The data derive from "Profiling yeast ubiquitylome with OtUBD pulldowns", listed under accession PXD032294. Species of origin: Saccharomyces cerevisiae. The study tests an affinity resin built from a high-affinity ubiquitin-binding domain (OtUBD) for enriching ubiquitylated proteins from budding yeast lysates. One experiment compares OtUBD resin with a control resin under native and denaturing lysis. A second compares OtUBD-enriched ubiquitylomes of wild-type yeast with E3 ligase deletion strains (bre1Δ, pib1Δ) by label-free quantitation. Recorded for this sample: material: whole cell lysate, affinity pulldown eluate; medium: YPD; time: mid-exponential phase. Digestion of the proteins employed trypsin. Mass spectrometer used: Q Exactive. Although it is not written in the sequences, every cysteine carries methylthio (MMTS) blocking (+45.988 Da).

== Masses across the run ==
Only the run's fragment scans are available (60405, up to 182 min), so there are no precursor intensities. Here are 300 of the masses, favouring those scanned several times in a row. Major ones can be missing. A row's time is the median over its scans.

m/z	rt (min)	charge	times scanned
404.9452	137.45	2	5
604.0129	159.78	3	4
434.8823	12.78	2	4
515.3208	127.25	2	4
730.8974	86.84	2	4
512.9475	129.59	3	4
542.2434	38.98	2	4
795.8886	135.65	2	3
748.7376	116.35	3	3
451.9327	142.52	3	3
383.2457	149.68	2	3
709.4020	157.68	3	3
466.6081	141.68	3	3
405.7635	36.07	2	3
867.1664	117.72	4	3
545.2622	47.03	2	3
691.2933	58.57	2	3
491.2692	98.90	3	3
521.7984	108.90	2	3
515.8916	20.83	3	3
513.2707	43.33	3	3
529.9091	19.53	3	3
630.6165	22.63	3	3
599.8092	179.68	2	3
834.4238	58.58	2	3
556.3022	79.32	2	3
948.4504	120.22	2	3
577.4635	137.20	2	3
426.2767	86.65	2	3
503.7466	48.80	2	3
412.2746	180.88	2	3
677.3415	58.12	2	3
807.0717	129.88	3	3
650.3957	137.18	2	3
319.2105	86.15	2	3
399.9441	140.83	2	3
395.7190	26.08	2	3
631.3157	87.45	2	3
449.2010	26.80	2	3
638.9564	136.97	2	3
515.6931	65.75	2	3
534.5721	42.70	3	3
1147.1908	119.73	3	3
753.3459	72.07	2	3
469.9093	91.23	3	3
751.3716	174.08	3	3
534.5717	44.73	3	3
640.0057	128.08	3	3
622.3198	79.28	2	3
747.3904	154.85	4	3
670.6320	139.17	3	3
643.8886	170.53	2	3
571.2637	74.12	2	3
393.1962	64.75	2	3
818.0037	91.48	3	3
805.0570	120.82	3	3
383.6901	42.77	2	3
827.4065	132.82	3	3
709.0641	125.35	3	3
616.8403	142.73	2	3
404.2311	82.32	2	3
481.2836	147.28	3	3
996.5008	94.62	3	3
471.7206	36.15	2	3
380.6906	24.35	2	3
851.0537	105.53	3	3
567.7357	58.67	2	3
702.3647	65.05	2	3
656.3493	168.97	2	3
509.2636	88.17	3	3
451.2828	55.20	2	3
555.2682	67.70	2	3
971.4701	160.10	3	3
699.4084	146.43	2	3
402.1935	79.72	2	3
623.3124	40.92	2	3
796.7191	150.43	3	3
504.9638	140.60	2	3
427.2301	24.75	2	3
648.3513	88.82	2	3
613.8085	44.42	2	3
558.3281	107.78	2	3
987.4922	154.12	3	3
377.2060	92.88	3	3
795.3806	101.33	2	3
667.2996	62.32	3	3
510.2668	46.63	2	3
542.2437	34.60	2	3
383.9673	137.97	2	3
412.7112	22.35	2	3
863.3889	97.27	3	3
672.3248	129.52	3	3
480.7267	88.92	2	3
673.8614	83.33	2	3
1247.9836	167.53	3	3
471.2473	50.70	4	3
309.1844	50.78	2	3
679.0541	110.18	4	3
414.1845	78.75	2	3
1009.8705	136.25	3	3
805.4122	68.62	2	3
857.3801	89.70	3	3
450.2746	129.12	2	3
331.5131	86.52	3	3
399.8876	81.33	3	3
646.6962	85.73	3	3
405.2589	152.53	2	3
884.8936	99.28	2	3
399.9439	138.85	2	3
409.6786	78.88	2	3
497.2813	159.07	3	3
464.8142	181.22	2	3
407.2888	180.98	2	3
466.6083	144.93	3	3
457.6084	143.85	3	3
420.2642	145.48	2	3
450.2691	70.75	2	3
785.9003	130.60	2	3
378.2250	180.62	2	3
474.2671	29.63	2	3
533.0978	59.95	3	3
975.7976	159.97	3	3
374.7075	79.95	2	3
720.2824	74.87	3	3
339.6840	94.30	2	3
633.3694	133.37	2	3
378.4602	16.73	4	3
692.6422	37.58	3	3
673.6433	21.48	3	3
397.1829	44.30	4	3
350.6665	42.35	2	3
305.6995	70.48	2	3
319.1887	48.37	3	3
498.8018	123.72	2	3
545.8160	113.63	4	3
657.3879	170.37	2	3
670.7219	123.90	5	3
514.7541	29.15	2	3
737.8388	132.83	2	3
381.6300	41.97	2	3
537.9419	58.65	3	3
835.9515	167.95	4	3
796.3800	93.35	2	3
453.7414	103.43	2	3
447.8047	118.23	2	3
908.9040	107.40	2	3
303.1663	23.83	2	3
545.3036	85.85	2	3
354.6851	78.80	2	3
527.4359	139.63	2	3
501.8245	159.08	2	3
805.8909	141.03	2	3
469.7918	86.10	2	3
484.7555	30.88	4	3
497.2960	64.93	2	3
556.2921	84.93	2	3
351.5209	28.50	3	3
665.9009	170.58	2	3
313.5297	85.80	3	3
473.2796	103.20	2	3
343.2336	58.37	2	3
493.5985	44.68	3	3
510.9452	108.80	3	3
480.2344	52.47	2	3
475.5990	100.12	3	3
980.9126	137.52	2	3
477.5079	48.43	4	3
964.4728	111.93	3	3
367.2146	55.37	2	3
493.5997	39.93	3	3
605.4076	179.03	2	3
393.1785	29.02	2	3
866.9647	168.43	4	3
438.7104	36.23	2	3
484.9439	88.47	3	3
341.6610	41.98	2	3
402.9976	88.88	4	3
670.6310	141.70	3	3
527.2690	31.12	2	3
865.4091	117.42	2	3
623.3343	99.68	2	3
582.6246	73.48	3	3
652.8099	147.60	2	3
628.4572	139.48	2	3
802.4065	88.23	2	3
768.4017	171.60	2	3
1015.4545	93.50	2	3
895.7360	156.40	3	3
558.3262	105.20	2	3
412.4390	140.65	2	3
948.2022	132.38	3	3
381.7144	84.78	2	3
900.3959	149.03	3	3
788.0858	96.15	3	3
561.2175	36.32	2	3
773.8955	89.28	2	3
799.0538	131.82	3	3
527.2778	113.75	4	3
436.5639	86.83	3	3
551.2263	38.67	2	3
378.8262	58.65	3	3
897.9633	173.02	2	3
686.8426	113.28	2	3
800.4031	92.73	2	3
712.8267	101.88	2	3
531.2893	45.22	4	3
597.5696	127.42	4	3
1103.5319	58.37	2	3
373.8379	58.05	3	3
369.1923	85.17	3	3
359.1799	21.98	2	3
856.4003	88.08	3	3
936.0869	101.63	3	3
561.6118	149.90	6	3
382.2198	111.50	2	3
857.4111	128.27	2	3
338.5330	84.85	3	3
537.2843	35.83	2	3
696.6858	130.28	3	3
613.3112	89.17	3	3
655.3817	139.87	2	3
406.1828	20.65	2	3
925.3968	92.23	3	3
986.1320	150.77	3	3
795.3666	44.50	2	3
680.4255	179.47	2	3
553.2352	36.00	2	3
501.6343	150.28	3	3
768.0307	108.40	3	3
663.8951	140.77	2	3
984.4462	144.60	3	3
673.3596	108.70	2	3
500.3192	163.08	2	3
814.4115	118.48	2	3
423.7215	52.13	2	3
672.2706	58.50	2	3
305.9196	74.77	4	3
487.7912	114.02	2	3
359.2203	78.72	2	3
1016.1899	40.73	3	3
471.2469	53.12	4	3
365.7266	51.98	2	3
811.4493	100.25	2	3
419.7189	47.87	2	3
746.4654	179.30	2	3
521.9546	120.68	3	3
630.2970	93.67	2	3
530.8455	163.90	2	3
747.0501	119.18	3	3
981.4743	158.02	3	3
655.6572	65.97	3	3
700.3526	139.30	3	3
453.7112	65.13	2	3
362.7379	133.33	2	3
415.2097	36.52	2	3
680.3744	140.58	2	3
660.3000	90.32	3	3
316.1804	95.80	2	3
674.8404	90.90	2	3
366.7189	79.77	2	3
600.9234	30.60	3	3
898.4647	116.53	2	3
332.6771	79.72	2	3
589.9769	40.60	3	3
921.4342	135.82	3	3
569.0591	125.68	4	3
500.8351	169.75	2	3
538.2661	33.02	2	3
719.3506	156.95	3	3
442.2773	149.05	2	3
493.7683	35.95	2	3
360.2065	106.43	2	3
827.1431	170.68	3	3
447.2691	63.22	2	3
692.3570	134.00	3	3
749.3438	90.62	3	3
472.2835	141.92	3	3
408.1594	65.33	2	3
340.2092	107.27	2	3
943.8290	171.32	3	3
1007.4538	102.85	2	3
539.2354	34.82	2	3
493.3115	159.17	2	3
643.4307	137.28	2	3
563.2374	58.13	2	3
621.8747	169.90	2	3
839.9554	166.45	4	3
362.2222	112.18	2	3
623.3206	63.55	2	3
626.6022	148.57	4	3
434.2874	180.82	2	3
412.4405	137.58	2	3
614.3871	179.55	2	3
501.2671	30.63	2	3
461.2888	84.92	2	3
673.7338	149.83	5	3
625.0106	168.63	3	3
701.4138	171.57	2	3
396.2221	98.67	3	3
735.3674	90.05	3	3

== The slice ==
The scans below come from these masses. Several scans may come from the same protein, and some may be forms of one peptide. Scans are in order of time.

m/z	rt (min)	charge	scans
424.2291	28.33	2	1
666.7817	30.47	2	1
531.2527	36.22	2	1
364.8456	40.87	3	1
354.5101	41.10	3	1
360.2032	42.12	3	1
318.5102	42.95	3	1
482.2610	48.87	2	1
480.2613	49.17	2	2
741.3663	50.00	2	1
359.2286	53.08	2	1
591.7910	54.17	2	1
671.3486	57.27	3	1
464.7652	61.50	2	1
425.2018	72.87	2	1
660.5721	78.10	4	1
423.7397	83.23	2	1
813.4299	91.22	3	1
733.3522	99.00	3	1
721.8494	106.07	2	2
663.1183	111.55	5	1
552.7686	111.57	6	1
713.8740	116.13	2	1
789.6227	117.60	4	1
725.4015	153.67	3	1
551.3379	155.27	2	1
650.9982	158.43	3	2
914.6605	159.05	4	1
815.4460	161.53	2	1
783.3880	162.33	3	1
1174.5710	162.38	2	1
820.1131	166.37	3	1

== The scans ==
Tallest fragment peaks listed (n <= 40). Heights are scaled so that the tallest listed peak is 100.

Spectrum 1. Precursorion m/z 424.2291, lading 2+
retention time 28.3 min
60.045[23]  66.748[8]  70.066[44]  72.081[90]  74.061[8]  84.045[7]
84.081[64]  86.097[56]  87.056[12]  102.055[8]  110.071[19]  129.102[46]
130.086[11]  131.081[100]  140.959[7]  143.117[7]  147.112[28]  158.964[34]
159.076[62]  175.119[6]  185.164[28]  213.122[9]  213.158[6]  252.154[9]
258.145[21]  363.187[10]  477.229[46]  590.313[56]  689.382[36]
Likeliest peptide: SAVINSEK
Probability correct: 99%
From: U3 small nucleolar RNA-associated protein 8 (UTP8, P53276)
Fragment matches: y1 +K = 147.112; y3 +SE = 363.187; y4 +N = 477.229; y5 +I = 590.313; y6 +V = 689.382; b2 +SA = 159.076; b3 +V = 258.145; y1-H2O = 129.102; y1-NH3 = 130.086; a1 = 60.045; a2 = 131.081; internal VI-CO = 185.164; internal VI = 213.158; imm(V) = 72.081; imm(E-H2O) = 84.045; imm(K-NH3) = 84.081; imm(L/I) = 86.097; imm(N) = 87.056; imm(E) = 102.055

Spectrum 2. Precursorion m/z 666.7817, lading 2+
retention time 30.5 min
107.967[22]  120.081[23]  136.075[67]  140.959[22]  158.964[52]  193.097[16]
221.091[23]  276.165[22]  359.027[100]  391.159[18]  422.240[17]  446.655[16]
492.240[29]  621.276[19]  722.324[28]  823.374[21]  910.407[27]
Likeliest peptide: YGSDSTTESETR
Probability correct: 99%
From: Nicotinamide/nicotinic acid mononucleotide adenylyltransferase 1 (NMA1, Q06178)
Fragment matches: y2 +TR = 276.165; y4 +SE = 492.240; y5 +E = 621.276; y6 +T = 722.324; y7 +T = 823.374; y8 +S = 910.407; b2 +YG = 221.091; a2 = 193.097; imm(Y) = 136.075

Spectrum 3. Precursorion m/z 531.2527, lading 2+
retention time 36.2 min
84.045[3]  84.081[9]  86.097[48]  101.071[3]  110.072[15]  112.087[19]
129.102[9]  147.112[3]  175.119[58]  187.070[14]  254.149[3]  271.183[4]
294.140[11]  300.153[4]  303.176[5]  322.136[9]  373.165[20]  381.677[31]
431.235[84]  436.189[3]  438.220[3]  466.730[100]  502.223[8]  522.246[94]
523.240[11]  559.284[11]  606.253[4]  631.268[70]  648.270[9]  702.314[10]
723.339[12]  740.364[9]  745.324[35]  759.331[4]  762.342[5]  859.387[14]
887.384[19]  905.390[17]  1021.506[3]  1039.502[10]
Likeliest peptide: no confident match

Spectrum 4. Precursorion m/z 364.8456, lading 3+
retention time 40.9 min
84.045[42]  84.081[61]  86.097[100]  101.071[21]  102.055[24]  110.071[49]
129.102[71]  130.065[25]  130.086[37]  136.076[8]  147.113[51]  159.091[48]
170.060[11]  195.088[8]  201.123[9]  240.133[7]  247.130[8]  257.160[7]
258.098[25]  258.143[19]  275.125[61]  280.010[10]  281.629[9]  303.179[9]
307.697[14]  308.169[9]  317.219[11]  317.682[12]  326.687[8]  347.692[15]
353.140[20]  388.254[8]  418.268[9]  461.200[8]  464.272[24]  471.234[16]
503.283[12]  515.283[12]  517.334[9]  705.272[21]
Likeliest peptide: HHWEDLQK
Probability correct: 99%
From: 26S proteasome regulatory subunit RPN5 (RPN5, Q12250)
Fragment matches: y1 +K = 147.113; y3 +LQ = 388.254; y4 +D = 503.283; b2 +HH = 275.125; b3 +W = 461.200; b5 +ED = 705.272; b5^2 = 353.140; y1-H2O = 129.102; y1-NH3 = 130.086; y2-H2O = 257.160; y2-NH3 = 258.143; a2 = 247.130; imm(E-H2O) = 84.045; imm(K-NH3) = 84.081; imm(L/I) = 86.097; imm(Q) = 101.071; imm(E) = 102.055; imm(H) = 110.071; imm(W) = 159.091

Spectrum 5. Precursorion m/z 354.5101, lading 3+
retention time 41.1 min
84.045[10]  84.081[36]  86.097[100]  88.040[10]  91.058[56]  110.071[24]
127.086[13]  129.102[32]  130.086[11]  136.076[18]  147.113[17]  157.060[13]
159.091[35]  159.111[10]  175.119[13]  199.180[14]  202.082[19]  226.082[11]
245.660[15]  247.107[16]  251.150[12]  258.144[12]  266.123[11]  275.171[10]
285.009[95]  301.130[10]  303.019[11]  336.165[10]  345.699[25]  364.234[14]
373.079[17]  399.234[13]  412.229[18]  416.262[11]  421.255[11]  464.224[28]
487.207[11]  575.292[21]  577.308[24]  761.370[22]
Likeliest peptide: VSNWYHQK
Probability correct: 99%
From: Succinate dehydrogenase [ubiquinone] cytochrome b subunit, mitochondrial (SDH3, P33421)
Fragment matches: y1 +K = 147.113; y2 +Q = 275.171; y3 +H = 412.229; y4 +Y = 575.292; y5 +W = 761.370; y1-H2O = 129.102; y1-NH3 = 130.086; y2-NH3 = 258.144; a2 = 159.111; internal WYH = 487.207; imm(Q-NH3) = 84.045; imm(K-NH3) = 84.081; imm(H) = 110.071; imm(Y) = 136.076; imm(W) = 159.091

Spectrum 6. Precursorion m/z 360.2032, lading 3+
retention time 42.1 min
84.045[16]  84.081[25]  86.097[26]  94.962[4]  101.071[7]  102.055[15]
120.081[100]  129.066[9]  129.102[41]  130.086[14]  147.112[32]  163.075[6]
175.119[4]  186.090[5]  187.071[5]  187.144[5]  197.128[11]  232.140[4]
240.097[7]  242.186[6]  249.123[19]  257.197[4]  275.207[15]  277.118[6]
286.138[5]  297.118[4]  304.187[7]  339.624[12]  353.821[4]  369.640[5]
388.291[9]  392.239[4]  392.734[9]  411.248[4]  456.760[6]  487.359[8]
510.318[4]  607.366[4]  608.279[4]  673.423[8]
Likeliest peptide: FEQGEVIKK as its M+1 isotope
Probability correct: 99%
From: Damage-control phosphatase YMR027W (YMR027W, Q04371)
Fragment matches: y1 +K = 147.112; y2 +K = 275.207; y3 +I = 388.291; y4 +V = 487.359; y6 +GE = 673.423; b2 +FE = 277.118; y1-H2O = 129.102; y1-NH3 = 130.086; y2-H2O = 257.197; y7-H2O^2 = 392.239; y7-NH3^2 = 392.734; y8-H2O^2 = 456.760; a2 = 249.123; internal GE = 187.071; internal IK = 242.186; internal GEV = 286.138; imm(E-H2O) = 84.045; imm(K-NH3) = 84.081; imm(L/I) = 86.097; imm(Q) = 101.071; imm(E) = 102.055; imm(F) = 120.081

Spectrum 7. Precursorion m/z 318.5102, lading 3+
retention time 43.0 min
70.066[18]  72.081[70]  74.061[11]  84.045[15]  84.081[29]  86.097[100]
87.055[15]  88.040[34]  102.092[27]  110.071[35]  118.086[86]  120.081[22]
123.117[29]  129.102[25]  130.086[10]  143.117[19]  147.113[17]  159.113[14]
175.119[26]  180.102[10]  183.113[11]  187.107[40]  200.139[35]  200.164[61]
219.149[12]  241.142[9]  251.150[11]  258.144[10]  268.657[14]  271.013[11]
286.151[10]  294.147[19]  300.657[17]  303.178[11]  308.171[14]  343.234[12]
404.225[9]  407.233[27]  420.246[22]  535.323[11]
Likeliest peptide: GIHLETQR
Probability correct: 98%
From: Serine/threonine-protein kinase BUR1 (SGV1, P23293)
Fragment matches: y1 +R = 175.119; y2 +Q = 303.178; y3 +T = 404.225; b3 +GIH = 308.171; y2-NH3 = 286.151; a2 = 143.117; imm(T) = 74.061; imm(E-H2O) = 84.045; imm(L/I) = 86.097; imm(H) = 110.071

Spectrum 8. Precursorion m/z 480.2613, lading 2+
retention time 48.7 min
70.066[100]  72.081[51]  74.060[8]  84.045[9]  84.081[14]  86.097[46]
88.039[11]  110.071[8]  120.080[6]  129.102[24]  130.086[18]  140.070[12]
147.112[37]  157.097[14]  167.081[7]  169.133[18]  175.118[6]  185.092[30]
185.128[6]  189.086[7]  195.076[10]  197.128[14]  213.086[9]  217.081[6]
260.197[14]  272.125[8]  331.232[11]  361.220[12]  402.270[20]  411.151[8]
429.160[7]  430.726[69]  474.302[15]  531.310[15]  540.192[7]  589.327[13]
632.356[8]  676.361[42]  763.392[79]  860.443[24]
Likeliest peptide: VPSSDIVSR
Probability correct: 99%
From: ERAD-associated E3 ubiquitin-protein ligase DOA10 (SSM4, P40318)
Fragment matches: y1 +R = 175.118; y3 +VS = 361.220; y4 +I = 474.302; y5 +D = 589.327; y6 +S = 676.361; y7 +S = 763.392; y8 +P = 860.443; y8^2 = 430.726; b2 +VP = 197.128; a2 = 169.133; internal PS-CO = 157.097; internal PS-H2O = 167.081; internal PS = 185.092; internal PSS = 272.125; imm(P) = 70.066; imm(V) = 72.081; imm(L/I) = 86.097; imm(D) = 88.039

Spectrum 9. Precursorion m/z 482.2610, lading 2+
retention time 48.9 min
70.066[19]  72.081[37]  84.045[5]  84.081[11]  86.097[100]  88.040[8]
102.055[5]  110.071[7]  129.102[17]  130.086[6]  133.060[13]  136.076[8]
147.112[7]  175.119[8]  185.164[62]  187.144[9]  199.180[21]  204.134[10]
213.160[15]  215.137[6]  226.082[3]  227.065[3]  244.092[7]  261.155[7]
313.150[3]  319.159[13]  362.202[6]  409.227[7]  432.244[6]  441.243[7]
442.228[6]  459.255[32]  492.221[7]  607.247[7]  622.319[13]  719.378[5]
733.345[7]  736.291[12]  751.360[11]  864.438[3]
Likeliest peptide: VIEYPTNK
Probability correct: 99%
From: Exocyst complex component SEC6 (SEC6, P32844)
Fragment matches: y1 +K = 147.112; y2 +N = 261.155; y3 +T = 362.202; y4 +P = 459.255; y5 +Y = 622.319; y6 +E = 751.360; y7 +I = 864.438; b2 +VI = 213.160; y1-H2O = 129.102; y1-NH3 = 130.086; y4-H2O = 441.243; y4-NH3 = 442.228; y6-H2O = 733.345; a2 = 185.164; internal PTN = 313.150; imm(P) = 70.066; imm(V) = 72.081; imm(E-H2O) = 84.045; imm(K-NH3) = 84.081; imm(L/I) = 86.097; imm(E) = 102.055; imm(Y) = 136.076

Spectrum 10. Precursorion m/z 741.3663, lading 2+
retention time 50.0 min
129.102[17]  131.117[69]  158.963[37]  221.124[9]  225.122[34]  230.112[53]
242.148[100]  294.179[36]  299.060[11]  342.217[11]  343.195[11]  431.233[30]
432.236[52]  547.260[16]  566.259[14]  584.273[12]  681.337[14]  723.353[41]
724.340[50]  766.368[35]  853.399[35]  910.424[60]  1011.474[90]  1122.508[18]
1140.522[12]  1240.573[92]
Likeliest peptide: LQTQTGSGTNAEFK
Probability correct: 99%
From: Mitochondrial glycine transporter YMC1 (YMC1, P32331)
Fragment matches: y2 +FK = 294.179; y7 = 766.368; y8 +S = 853.399; y9 +G = 910.424; y10 +T = 1011.474; y12 +TQ = 1240.573; b2 +LQ = 242.148; b3 +T = 343.195; y1-H2O = 129.102; y11-NH3 = 1122.508; b2-NH3 = 225.122; internal QT = 230.112

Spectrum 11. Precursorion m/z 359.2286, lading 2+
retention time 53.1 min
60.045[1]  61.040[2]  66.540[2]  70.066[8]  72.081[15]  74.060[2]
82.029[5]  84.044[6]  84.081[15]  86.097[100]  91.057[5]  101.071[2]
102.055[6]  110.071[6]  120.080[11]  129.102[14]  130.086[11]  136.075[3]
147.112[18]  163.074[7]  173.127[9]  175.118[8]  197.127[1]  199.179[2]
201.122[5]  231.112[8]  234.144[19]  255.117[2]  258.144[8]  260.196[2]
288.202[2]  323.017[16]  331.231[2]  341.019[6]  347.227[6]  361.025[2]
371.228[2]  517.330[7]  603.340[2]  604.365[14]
Likeliest peptide: ISGLISK
Probability correct: 45%
Other contenders: LSGIISK (45%)
The I/L forms fit the peaks equally well.
From: Exocyst complex component SEC6 (SEC6, P32844) (or a close relative)
Fragment matches under the best match: y1 +K = 147.112; y2 +S = 234.144; y3 +I = 347.227; y5 +GL = 517.330; y6 +S = 604.365; b2 +IS = 201.122; b3 +G = 258.144; b4 +L = 371.228; y1-H2O = 129.102; y1-NH3 = 130.086; a2 = 173.127; imm(S) = 60.045; imm(K-NH3) = 84.081; imm(L/I) = 86.097

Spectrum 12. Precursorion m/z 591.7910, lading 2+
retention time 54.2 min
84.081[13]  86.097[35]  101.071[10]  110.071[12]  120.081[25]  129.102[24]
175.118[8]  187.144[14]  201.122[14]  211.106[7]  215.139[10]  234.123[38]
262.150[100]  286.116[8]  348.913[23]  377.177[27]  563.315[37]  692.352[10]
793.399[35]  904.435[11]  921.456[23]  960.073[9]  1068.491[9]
Likeliest peptide: NFQTTSEISR
Probability correct: 99%
From: Target of rapamycin complex 2 subunit BIT61 (BIT61, P47041)
Fragment matches: y1 +R = 175.118; y2 +S = 262.150; y6 = 692.352; y7 +T = 793.399; y8 +Q = 921.456; y8-NH3 = 904.435; a2 = 234.123; internal IS = 201.122; internal FQT = 377.177; imm(L/I) = 86.097; imm(Q) = 101.071; imm(F) = 120.081

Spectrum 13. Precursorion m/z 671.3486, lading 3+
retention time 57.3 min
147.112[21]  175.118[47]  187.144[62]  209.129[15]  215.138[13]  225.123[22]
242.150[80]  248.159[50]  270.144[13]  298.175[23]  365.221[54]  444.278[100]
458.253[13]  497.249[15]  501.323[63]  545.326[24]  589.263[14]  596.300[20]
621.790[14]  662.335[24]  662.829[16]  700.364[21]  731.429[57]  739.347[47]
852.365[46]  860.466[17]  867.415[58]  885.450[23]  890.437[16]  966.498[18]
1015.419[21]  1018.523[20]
Likeliest peptide: LQEELHKDASESVTPVTK as its M+1 isotope
Probability correct: 90%
From: Phosphatidate cytidylyltransferase (CDS1, P38221)
Fragment matches: y1 +K = 147.112; y2 +T = 248.159; y4 +PV = 444.278; y5 +T = 545.326; y7 +SV = 731.429; y8 +E = 860.466; y10 +AS = 1018.523; y16^2 = 885.450; b2 +LQ = 242.150; b8^2 = 497.249; b2-NH3 = 225.123; internal VTP = 298.175

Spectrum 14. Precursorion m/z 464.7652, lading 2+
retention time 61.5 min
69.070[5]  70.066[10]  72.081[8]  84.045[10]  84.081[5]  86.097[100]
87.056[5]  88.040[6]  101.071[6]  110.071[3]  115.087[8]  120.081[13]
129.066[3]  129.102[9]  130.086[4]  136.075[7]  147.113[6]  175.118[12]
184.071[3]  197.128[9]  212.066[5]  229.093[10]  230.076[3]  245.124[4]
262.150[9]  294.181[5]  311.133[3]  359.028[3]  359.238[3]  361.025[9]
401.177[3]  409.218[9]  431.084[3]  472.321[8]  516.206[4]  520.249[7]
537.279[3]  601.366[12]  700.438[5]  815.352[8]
Likeliest peptide: NNVELIAR
Probability correct: 99%
From: Serine/threonine-protein phosphatase 4 catalytic subunit (PPH3, P32345)
Fragment matches: y1 +R = 175.118; y3 +IA = 359.238; y4 +L = 472.321; y5 +E = 601.366; y6 +V = 700.438; b2 +NN = 229.093; b2-NH3 = 212.066; b3-NH3 = 311.133; a1 = 87.056; imm(V) = 72.081; imm(E-H2O) = 84.045; imm(L/I) = 86.097

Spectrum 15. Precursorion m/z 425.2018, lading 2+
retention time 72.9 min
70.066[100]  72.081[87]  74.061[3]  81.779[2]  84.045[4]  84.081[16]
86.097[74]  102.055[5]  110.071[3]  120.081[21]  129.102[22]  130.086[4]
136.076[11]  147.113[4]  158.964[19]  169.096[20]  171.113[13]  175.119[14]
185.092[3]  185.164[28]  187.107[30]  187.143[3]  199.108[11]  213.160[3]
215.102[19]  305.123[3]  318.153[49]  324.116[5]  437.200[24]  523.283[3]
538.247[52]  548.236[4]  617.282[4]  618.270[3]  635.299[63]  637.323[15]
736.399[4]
Likeliest peptide: VDPTLCR
Probability correct: 99%
From: Eukaryotic translation initiation factor 2 subunit gamma (GCD11, P32481)
Fragment matches: y1 +R = 175.119; y2 +C = 324.116; y3 +L = 437.200; y4 +T = 538.247; y5 +P = 635.299; y5^2 = 318.153; b2 +VD = 215.102; y5-H2O = 617.282; y5-NH3 = 618.270; a2 = 187.107; internal PT-CO = 171.113; internal PT = 199.108; imm(P) = 70.066; imm(V) = 72.081; imm(T) = 74.061; imm(L/I) = 86.097

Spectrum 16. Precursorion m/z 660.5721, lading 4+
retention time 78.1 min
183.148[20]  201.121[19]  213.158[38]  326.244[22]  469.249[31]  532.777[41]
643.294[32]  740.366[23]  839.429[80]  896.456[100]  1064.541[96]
Likeliest peptide: NAPLDSKDENFASVSPAGPSSVHNAK
Probability correct: 60%
From: Transcription regulatory protein SNF2 (SNF2, P22082), if the peptide is right
Fragment matches: y4 = 469.249; y8 = 839.429; y9 +G = 896.456; y11 +PA = 1064.541; y11^2 = 532.777; y2-NH3 = 201.121; b12-NH3^2 = 643.294

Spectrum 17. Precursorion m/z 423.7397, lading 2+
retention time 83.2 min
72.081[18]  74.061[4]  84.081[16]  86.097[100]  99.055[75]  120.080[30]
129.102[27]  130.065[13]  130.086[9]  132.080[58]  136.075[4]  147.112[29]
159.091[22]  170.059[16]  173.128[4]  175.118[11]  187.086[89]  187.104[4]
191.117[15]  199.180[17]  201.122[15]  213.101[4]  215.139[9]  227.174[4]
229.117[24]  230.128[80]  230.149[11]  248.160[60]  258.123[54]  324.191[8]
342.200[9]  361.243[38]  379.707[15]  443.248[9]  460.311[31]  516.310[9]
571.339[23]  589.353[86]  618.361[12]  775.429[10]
Likeliest peptide: AWEVLTK
Probability correct: 99%
From: Damage-control phosphatase YMR027W (YMR027W, Q04371)
Fragment matches: y1 +K = 147.112; y2 +T = 248.160; y3 +L = 361.243; y4 +V = 460.311; y5 +E = 589.353; y6 +W = 775.429; b2 +AW = 258.123; y1-H2O = 129.102; y1-NH3 = 130.086; y2-H2O = 230.149; y5-H2O = 571.339; y6-NH3^2 = 379.707; a2 = 230.128; internal EV-CO = 201.122; internal LT = 215.139; internal EV = 229.117; internal EVL-H2O = 324.191; internal EVL = 342.200; internal EVLT = 443.248; imm(V) = 72.081; imm(T) = 74.061; imm(K-NH3) = 84.081; imm(L/I) = 86.097; imm(W) = 159.091

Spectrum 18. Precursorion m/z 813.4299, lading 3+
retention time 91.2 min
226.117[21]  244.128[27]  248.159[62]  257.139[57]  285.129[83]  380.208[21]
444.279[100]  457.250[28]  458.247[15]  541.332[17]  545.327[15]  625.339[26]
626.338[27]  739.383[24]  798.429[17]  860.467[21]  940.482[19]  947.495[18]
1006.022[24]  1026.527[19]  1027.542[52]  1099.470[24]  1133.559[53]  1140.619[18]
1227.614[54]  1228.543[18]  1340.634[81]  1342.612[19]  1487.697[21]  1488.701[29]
Likeliest peptide: AIDKLQEELHKDASESVTPVTK
Probability correct: 90%
From: Phosphatidate cytidylyltransferase (CDS1, P38221)
Fragment matches: y2 +TK = 248.159; y4 +PV = 444.279; y5 +T = 545.327; y8 +ESV = 860.467; y9 +S = 947.495; y11 +DA = 1133.559; y18^2 = 1006.022; b5 = 541.332; b7 +QE = 798.429

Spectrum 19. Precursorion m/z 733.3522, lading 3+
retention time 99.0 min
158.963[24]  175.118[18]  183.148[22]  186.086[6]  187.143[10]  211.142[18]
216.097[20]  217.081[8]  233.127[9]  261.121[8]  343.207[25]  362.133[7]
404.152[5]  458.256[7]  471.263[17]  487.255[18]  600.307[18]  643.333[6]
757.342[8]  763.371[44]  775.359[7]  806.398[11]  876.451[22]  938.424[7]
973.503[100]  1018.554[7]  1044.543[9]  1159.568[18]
Likeliest peptide: SQSNASSIYTDAPLYEQPAR
Probability correct: 99%
From: Protein JSN1 (JSN1, P47135)
Fragment matches: y1 +R = 175.118; y3 +PA = 343.207; y4 +Q = 471.263; y5 +E = 600.307; y6 +Y = 763.371; y7 +L = 876.451; y8 +P = 973.503; y8^2 = 487.255; y9 +A = 1044.543; y10 +D = 1159.568; b2 +SQ = 216.097; b8 = 775.359; b9 +Y = 938.424; b8-H2O = 757.342; internal PL-CO = 183.148; internal NA = 186.086; internal PL = 211.142; internal TD = 217.081

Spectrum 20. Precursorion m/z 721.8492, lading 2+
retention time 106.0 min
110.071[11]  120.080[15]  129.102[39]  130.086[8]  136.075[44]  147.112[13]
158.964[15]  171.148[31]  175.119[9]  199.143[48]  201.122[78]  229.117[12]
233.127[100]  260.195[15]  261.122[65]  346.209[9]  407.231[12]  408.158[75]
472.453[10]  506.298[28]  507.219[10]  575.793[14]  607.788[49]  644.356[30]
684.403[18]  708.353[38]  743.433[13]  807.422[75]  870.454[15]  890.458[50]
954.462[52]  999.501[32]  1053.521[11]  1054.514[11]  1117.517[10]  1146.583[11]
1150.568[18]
Likeliest peptide: DIPYM(ox)VSDVM(ox)LK
Probability correct: 99%
From: Damage-control phosphatase YMR027W (YMR027W, Q04371)
Fragment matches: y1 +K = 147.112; y2 +L = 260.195; y3 +M(ox) = 407.231; y4 +V = 506.298; y6 +SD = 708.353; y7 +V = 807.422; y8 +M(ox) = 954.462; y9 +Y = 1117.517; y10^2 +P = 607.788; b2 +DI = 229.117; y1-H2O = 129.102; y1-NH3 = 130.086; y6-CH4SO = 644.356; y8-CH4SO = 890.458; y9-CH4SO = 1053.521; y10-CH4SO = 1150.568; y10-CH4SO^2 = 575.793; a2 = 201.122; internal PYM(ox) = 408.158; imm(Y) = 136.075

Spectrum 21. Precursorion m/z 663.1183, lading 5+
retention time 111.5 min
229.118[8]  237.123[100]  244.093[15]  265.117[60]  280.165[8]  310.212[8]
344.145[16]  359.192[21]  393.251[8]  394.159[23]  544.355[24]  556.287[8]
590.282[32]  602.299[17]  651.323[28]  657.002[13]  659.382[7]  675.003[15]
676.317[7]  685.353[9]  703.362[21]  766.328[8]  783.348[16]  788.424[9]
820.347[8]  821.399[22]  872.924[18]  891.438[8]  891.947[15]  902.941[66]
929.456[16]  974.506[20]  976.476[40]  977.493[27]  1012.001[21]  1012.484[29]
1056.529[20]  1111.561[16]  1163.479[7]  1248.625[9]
Likeliest peptide: TYEPVLNEDDLAFGGEANKHHWEDLQKR
Probability correct: 90%
From: 26S proteasome regulatory subunit RPN5 (RPN5, Q12250)
Fragment matches: y4 = 544.355; y5 +D = 659.382; y6 +E = 788.424; y7 +W = 974.506; y8 +H = 1111.561; y8^2 = 556.287; y9 +H = 1248.625; y15^2 = 902.941; y15^3 = 602.299; y16^2 +F = 976.476; y16^3 = 651.323; y17^2 +A = 1012.001; y17^3 = 675.003; b2 +TY = 265.117; b3 +E = 394.159; b5 +PV = 590.282; b6 +L = 703.362; b6-H2O = 685.353; a2 = 237.123; internal DL = 229.118; internal NE = 244.093; internal PVL = 310.212; internal DDL = 344.145

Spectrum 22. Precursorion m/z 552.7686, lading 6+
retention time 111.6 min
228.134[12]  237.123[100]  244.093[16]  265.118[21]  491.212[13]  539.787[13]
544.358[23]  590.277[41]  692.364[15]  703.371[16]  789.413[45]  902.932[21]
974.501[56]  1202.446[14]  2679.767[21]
Same neutral mass as scan 21, at another charge and at about the same time. Recurring here: that scan's b2, b5, b6, y4, y7 and y15^2.
Likeliest peptide: TYEPVLNEDDLAFGGEANKHHWEDLQKR
Probability correct: 90%
From: 26S proteasome regulatory subunit RPN5 (RPN5, Q12250)
Fragment matches: y4 = 544.358; y7 +WED = 974.501; y15^2 = 902.932; b2 +TY = 265.118; b4 +EP = 491.212; b5 +V = 590.277; b6 +L = 703.371; a2 = 237.123; internal LN = 228.134; internal NE = 244.093

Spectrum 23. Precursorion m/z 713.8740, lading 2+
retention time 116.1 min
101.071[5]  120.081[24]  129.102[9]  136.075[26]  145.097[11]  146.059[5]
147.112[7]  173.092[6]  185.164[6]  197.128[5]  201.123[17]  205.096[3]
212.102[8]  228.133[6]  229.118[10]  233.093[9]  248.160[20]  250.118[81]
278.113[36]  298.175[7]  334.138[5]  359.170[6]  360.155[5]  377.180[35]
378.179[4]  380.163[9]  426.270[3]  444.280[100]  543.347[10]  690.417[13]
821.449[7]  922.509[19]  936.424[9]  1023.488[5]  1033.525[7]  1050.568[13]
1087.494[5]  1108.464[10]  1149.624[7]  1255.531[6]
Likeliest peptide: NYVQTMFVPVTK
Probability correct: 99%
From: ERAD-associated E3 ubiquitin-protein ligase DOA10 (SSM4, P40318)
Fragment matches: y1 +K = 147.112; y2 +T = 248.160; y4 +PV = 444.280; y5 +V = 543.347; y6 +F = 690.417; y7 +M = 821.449; y8 +T = 922.509; y9 +Q = 1050.568; y10 +V = 1149.624; b2 +NY = 278.113; b3 +V = 377.180; y1-H2O = 129.102; y4-H2O = 426.270; y9-NH3 = 1033.525; b3-H2O = 359.170; b3-NH3 = 360.155; a2 = 250.118; internal VP = 197.128; internal VT = 201.123; internal VQ = 228.133; internal TM = 233.093; internal PVT = 298.175; internal TMF = 380.163; imm(Q) = 101.071; imm(F) = 120.081; imm(Y) = 136.075

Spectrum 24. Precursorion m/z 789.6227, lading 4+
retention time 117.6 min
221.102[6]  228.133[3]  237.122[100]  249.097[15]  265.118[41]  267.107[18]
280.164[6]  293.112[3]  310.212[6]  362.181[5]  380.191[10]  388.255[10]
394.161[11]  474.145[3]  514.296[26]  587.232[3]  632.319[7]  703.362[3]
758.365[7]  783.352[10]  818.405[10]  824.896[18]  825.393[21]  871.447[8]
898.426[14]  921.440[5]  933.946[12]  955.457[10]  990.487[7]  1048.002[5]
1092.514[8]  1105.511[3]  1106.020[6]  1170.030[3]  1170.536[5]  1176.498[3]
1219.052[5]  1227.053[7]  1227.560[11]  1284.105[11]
Against scan 21, the neutral mass is about 156.09 Da lighter. Shared peaks include that scan's b2, b3 and b6. Moved by the same mass: that scan's y4 to 388.255 (y3 here), y6 to 632.319 (y5 here), y7 to 818.405 (y6 here), y8 to 955.457 (y7 here), y9 to 1092.514 (y8 here).
Likeliest peptide: TYEPVLNEDDLAFGGEANKHHWEDLQK
Probability correct: 99%
From: 26S proteasome regulatory subunit RPN5 (RPN5, Q12250)
Fragment matches: y3 +LQK = 388.255; y5 +ED = 632.319; y6 +W = 818.405; y7 +H = 955.457; y8 +H = 1092.514; y14^2 = 824.896; y15^2 +F = 898.426; y16^2 +A = 933.946; y17^2 +L = 990.487; y18^2 +D = 1048.002; y19^2 +D = 1105.511; y20^2 +E = 1170.030; y21^2 +N = 1227.053; y24^3 +PVL = 921.440; b2 +TY = 265.118; b3 +E = 394.161; b6 +PVL = 703.362; b10 = 1176.498; a2 = 237.122; internal LN = 228.133; internal YE = 293.112; internal PVL = 310.212; internal NEDD = 474.145; y14^2 isotope = 825.393; y19^2 isotope = 1106.020; y20^2 isotope = 1170.536; y21^2 isotope = 1227.560

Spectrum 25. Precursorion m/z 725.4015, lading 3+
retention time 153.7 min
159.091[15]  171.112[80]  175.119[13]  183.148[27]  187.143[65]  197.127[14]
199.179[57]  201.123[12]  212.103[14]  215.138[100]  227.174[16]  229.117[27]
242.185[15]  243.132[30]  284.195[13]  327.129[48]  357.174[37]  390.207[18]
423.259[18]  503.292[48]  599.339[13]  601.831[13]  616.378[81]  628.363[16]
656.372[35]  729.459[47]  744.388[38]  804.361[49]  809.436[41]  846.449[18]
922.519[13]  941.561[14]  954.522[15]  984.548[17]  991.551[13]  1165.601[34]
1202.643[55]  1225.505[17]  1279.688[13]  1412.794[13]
Likeliest peptide: EIIDKYPIPNDFILLSQR
Probability correct: 99%
From: Oleate-activated transcription factor 1 (OAF1, P39720)
Fragment matches: y1 +R = 175.119; y3 +SQ = 390.207; y4 +L = 503.292; y5 +L = 616.378; y6 +I = 729.459; y8 +DF = 991.551; y10 +PN = 1202.643; y10^2 = 601.831; y12 +PI = 1412.794; b2 +EI = 243.132; b5 +IDK = 599.339; b6-H2O = 744.388; b8-H2O = 954.522; a2 = 215.138; internal II-CO = 199.179; internal LS = 201.123; internal PN = 212.103; internal II = 227.174; internal ID = 229.117; internal PND = 327.129

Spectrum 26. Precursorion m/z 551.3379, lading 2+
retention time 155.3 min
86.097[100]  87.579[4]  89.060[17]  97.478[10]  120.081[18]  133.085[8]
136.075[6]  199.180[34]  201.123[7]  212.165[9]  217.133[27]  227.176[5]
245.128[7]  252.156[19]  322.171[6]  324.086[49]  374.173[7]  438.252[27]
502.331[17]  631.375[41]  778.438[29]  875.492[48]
Likeliest peptide: ILPFELLTR
Probability correct: 99%
From: Vacuolar basic amino acid transporter 1 (VBA1, Q04301)
Fragment matches: y4 = 502.331; y5 +E = 631.375; y6 +F = 778.438; y7 +P = 875.492; y7^2 = 438.252; b2 +IL = 227.176; a2 = 199.180; internal PF-CO = 217.133; internal PF = 245.128; imm(L/I) = 86.097; imm(F) = 120.081

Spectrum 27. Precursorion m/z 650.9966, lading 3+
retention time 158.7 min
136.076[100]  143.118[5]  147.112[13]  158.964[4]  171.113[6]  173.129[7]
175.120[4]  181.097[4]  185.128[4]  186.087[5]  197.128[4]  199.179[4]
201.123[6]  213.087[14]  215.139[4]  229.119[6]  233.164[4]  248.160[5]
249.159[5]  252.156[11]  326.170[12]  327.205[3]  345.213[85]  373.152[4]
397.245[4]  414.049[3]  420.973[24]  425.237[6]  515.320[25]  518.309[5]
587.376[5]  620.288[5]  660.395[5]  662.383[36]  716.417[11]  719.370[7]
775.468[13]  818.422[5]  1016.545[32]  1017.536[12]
Likeliest peptide: ETLVEYDYYLFGIPTK
Probability correct: 90%
From: Protein RFS1 (RFS1, P38234)
Fragment matches: y1 +K = 147.112; y2 +T = 248.160; y3 +P = 345.213; y5 +GI = 515.320; y6 +F = 662.383; y7 +L = 775.468; y3-H2O = 327.205; y5-H2O^2 = 249.159; b2-H2O = 213.087; b3-H2O = 326.170; b4-H2O = 425.237; internal GI-CO = 143.118; internal GI = 171.113; internal TL-H2O = 197.128; internal VE-CO = 201.123; internal TL = 215.139; internal VE = 229.119; imm(Y) = 136.076

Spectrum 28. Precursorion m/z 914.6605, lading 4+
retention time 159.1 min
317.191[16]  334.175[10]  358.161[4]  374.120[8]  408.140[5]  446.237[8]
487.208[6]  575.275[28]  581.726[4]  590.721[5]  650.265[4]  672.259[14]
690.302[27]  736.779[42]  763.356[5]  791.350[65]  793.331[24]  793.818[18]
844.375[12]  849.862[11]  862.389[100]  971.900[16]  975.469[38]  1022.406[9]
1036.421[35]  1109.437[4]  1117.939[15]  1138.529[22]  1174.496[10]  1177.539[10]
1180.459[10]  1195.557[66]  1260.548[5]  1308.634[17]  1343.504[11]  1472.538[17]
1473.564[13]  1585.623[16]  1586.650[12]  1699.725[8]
Likeliest peptide: DSDVHEHSDSAYEILEDEYLIGYLATDEEAAR
Probability correct: 99%
From: Ceramide very long chain fatty acid hydroxylase SCS7 (SCS7, Q03529)
Fragment matches: y3 +AAR = 317.191; y4 +E = 446.237; y5 +E = 575.275; y6 +D = 690.302; y7 +T = 791.350; y8 +A = 862.389; y9 +L = 975.469; y10 +Y = 1138.529; y11 +G = 1195.557; y12 +I = 1308.634; b11 = 1180.459; b11^2 = 590.721; b12 +Y = 1343.504; b12^2 = 672.259; b13 +E = 1472.538; b13^2 = 736.779; b14 +I = 1585.623; b14^2 = 793.331; b15^2 +L = 849.862; b17^2 +ED = 971.900; b18^2 +E = 1036.421; b19^2 +Y = 1117.939; b20^2 +L = 1174.496; y8-H2O = 844.375; y11-H2O = 1177.539; b11-H2O^2 = 581.726; internal IGY = 334.175; internal LED = 358.161; internal EDE = 374.120; internal DEY = 408.140

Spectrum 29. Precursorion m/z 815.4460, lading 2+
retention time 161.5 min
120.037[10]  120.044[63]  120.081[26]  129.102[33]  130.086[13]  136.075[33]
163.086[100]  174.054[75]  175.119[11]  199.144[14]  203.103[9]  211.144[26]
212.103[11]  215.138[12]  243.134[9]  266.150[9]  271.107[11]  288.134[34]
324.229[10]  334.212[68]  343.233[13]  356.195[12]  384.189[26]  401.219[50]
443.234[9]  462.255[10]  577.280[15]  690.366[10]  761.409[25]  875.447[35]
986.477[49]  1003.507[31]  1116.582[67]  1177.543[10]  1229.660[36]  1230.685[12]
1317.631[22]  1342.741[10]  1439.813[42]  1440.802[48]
Likeliest peptide: W(kyn)PIIIQNAIDDLSK
Probability correct: 90%
From: Damage-control phosphatase YMR027W (YMR027W, Q04371)
Fragment matches: y4 = 462.255; y5 +D = 577.280; y6 +I = 690.366; y7 +A = 761.409; y8 +N = 875.447; y9 +Q = 1003.507; y10 +I = 1116.582; y11 +I = 1229.660; y12 +I = 1342.741; y13 +P = 1439.813; b2 +W(kyn)P = 288.134; b3 +I = 401.219; y1-H2O = 129.102; y1-NH3 = 130.086; y9-NH3 = 986.477; a1 = 163.086; internal PI = 211.144; internal PII = 324.229; internal IQN = 356.195

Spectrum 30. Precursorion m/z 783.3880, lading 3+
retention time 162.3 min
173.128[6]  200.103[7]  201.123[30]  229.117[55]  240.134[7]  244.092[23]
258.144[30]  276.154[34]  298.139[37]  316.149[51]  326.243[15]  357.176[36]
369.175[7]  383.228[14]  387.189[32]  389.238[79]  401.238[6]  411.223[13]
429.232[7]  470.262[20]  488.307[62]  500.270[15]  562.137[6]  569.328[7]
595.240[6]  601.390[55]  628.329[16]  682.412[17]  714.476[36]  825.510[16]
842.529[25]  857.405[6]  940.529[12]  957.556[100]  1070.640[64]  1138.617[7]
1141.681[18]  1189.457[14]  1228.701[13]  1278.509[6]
Likeliest peptide: IDSLAQNDCNSALDQLLVLEK
Probability correct: 99%
From: 26S proteasome regulatory subunit RPN5 (RPN5, Q12250)
Fragment matches: y2 +EK = 276.154; y3 +L = 389.238; y4 +V = 488.307; y5 +L = 601.390; y6 +L = 714.476; y7 +Q = 842.529; y8 +D = 957.556; y9 +L = 1070.640; y10 +A = 1141.681; y11 +S = 1228.701; b2 +ID = 229.117; b3 +S = 316.149; b4 +L = 429.232; b5 +A = 500.270; b6 +Q = 628.329; b8 +ND = 857.405; b12 = 1278.509; y2-H2O = 258.144; y7-NH3 = 825.510; y8-NH3 = 940.529; b3-H2O = 298.139; b4-H2O = 411.223; b11-H2O = 1189.457; a2 = 201.123; a4 = 401.238; internal AQ = 200.103; internal DQ = 244.092; internal LLV = 326.243; internal LDQ = 357.176; internal DSLA = 387.189; internal LDQL = 470.262

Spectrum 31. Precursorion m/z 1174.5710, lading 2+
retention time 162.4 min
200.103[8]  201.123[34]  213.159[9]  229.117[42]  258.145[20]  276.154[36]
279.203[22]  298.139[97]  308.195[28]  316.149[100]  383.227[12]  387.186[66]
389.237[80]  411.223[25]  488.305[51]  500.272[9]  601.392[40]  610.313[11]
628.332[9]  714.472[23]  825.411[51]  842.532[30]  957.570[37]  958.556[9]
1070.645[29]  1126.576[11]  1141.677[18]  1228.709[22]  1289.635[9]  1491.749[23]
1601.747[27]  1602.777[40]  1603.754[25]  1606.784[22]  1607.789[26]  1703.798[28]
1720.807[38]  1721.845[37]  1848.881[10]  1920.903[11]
The same neutral mass as scan 30, in a different charge state and at about the same time. Recurring here: scan 30's y3, y4, y5, y6, y7, y9, y10 and y11.
Likeliest peptide: IDSLAQNDCNSALDQLLVLEK
Probability correct: 90%
From: 26S proteasome regulatory subunit RPN5 (RPN5, Q12250)
Fragment matches: y2 +EK = 276.154; y3 +L = 389.237; y4 +V = 488.305; y5 +L = 601.392; y6 +L = 714.472; y7 +Q = 842.532; y9 +LD = 1070.645; y10 +A = 1141.677; y11 +S = 1228.709; y13 +CN = 1491.749; y14 +D = 1606.784; y15 +N = 1720.807; y16 +Q = 1848.881; b2 +ID = 229.117; b3 +S = 316.149; b5 +LA = 500.272; b6 +Q = 628.332; y2-H2O = 258.145; y15-NH3 = 1703.798; b3-H2O = 298.139; b4-H2O = 411.223; b6-H2O = 610.313; a2 = 201.123; internal AQ = 200.103; internal LV = 213.159; internal DSLA = 387.186; y14 isotope = 1607.789

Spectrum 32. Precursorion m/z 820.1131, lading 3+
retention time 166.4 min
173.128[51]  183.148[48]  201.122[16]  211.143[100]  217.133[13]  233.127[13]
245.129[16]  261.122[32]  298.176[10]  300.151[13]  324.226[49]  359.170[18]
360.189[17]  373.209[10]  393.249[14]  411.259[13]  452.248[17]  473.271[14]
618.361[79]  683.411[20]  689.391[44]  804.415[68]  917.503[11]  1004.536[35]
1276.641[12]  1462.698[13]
Likeliest peptide: SIPIIPYVLADANSSIDAPFNIK
Probability correct: 90%
From: Nicotinamide/nicotinic acid mononucleotide adenylyltransferase 1 (NMA1, Q06178)
Fragment matches: y5 = 618.361; y6 +A = 689.391; y7 +D = 804.415; y8 +I = 917.503; y9 +S = 1004.536; y12 +ANS = 1276.641; y14 +AD = 1462.698; b2 +SI = 201.122; b3 +P = 298.176; b4 +I = 411.259; b4-H2O = 393.249; a2 = 173.128; internal IP-CO = 183.148; internal IP = 211.143; internal PF-CO = 217.133; internal PY-CO = 233.127; internal PF = 245.129; internal PY = 261.122; internal LAD = 300.151; internal IPI = 324.226; internal PFN = 359.170; internal PYV = 360.189; internal IPYV = 473.271; internal PIIPYV = 683.411

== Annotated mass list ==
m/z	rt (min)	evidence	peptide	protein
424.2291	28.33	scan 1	SAVINSEK	UTP8
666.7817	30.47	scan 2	YGSDSTTESETR	NMA1
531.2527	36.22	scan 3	unknown	-
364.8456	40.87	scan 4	HHWEDLQK	RPN5
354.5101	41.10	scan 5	VSNWYHQK	SDH3
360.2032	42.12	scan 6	FEQGEVIKK as its M+1 isotope	YMR027W
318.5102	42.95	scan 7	GIHLETQR	SGV1
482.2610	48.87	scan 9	VIEYPTNK	SEC6
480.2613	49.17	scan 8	VPSSDIVSR	SSM4
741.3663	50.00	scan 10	LQTQTGSGTNAEFK	YMC1
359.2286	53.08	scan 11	ISGLISK (I or L uncertain)	SEC6 (or a close relative)
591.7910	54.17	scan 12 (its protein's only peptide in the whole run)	NFQTTSEISR	BIT61 (rests on one peptide)
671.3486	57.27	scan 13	LQEELHKDASESVTPVTK as its M+1 isotope	CDS1
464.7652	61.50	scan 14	NNVELIAR	PPH3
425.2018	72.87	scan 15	VDPTLCR	GCD11
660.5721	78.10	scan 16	NAPLDSKDENFASVSPAGPSSVHNAK (uncertain)	SNF2, if the peptide is right
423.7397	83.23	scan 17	AWEVLTK	YMR027W
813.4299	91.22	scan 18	AIDKLQEELHKDASESVTPVTK	CDS1
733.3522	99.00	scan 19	SQSNASSIYTDAPLYEQPAR	JSN1
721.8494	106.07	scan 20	DIPYM(ox)VSDVM(ox)LK	YMR027W
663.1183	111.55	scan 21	TYEPVLNEDDLAFGGEANKHHWEDLQKR	RPN5
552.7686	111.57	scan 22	TYEPVLNEDDLAFGGEANKHHWEDLQKR	RPN5
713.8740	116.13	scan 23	NYVQTMFVPVTK	SSM4
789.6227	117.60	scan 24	TYEPVLNEDDLAFGGEANKHHWEDLQK	RPN5
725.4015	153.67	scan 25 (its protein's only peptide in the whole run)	EIIDKYPIPNDFILLSQR	OAF1 (rests on one peptide)
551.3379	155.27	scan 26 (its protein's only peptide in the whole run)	ILPFELLTR	VBA1 (rests on one peptide)
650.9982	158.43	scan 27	ETLVEYDYYLFGIPTK	RFS1
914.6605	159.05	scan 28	DSDVHEHSDSAYEILEDEYLIGYLATDEEAAR	SCS7
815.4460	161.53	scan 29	W(kyn)PIIIQNAIDDLSK	YMR027W
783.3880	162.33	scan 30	IDSLAQNDCNSALDQLLVLEK	RPN5
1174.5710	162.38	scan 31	IDSLAQNDCNSALDQLLVLEK	RPN5
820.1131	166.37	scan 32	SIPIIPYVLADANSSIDAPFNIK	NMA1

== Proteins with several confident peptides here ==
- Scans 2 and 32: 2 peptides of Nicotinamide/nicotinic acid mononucleotide adenylyltransferase 1 (NMA1, Q06178). These scans cover residues 31-53 and 109-120 of its 401 residues.
- Scans 4, 21, 22, 24, 30 and 31: 4 peptides of 26S proteasome regulatory subunit RPN5 (RPN5, Q12250). These scans cover residues 24-44 and 317-344 of its 445 residues.
- Scans 6, 17, 20 and 29: 4 peptides of Damage-control phosphatase YMR027W (YMR027W, Q04371). These scans cover residues 24-37, 49-57, 231-237 and 285-296 of its 470 residues.
- Scans 8 and 23: 2 peptides of ERAD-associated E3 ubiquitin-protein ligase DOA10 (SSM4, P40318). These scans cover residues 895-915 of its 1319 residues.
- Scans 9 and 11: 2 peptides of Exocyst complex component SEC6 (SEC6, P32844). These scans cover residues 181-187 and 266-273 of its 805 residues. 1 of the peptides could also come from a close relative.
- Scans 13 and 18: 2 peptides of Phosphatidate cytidylyltransferase (CDS1, P38221). These scans cover residues 27-48 of its 457 residues.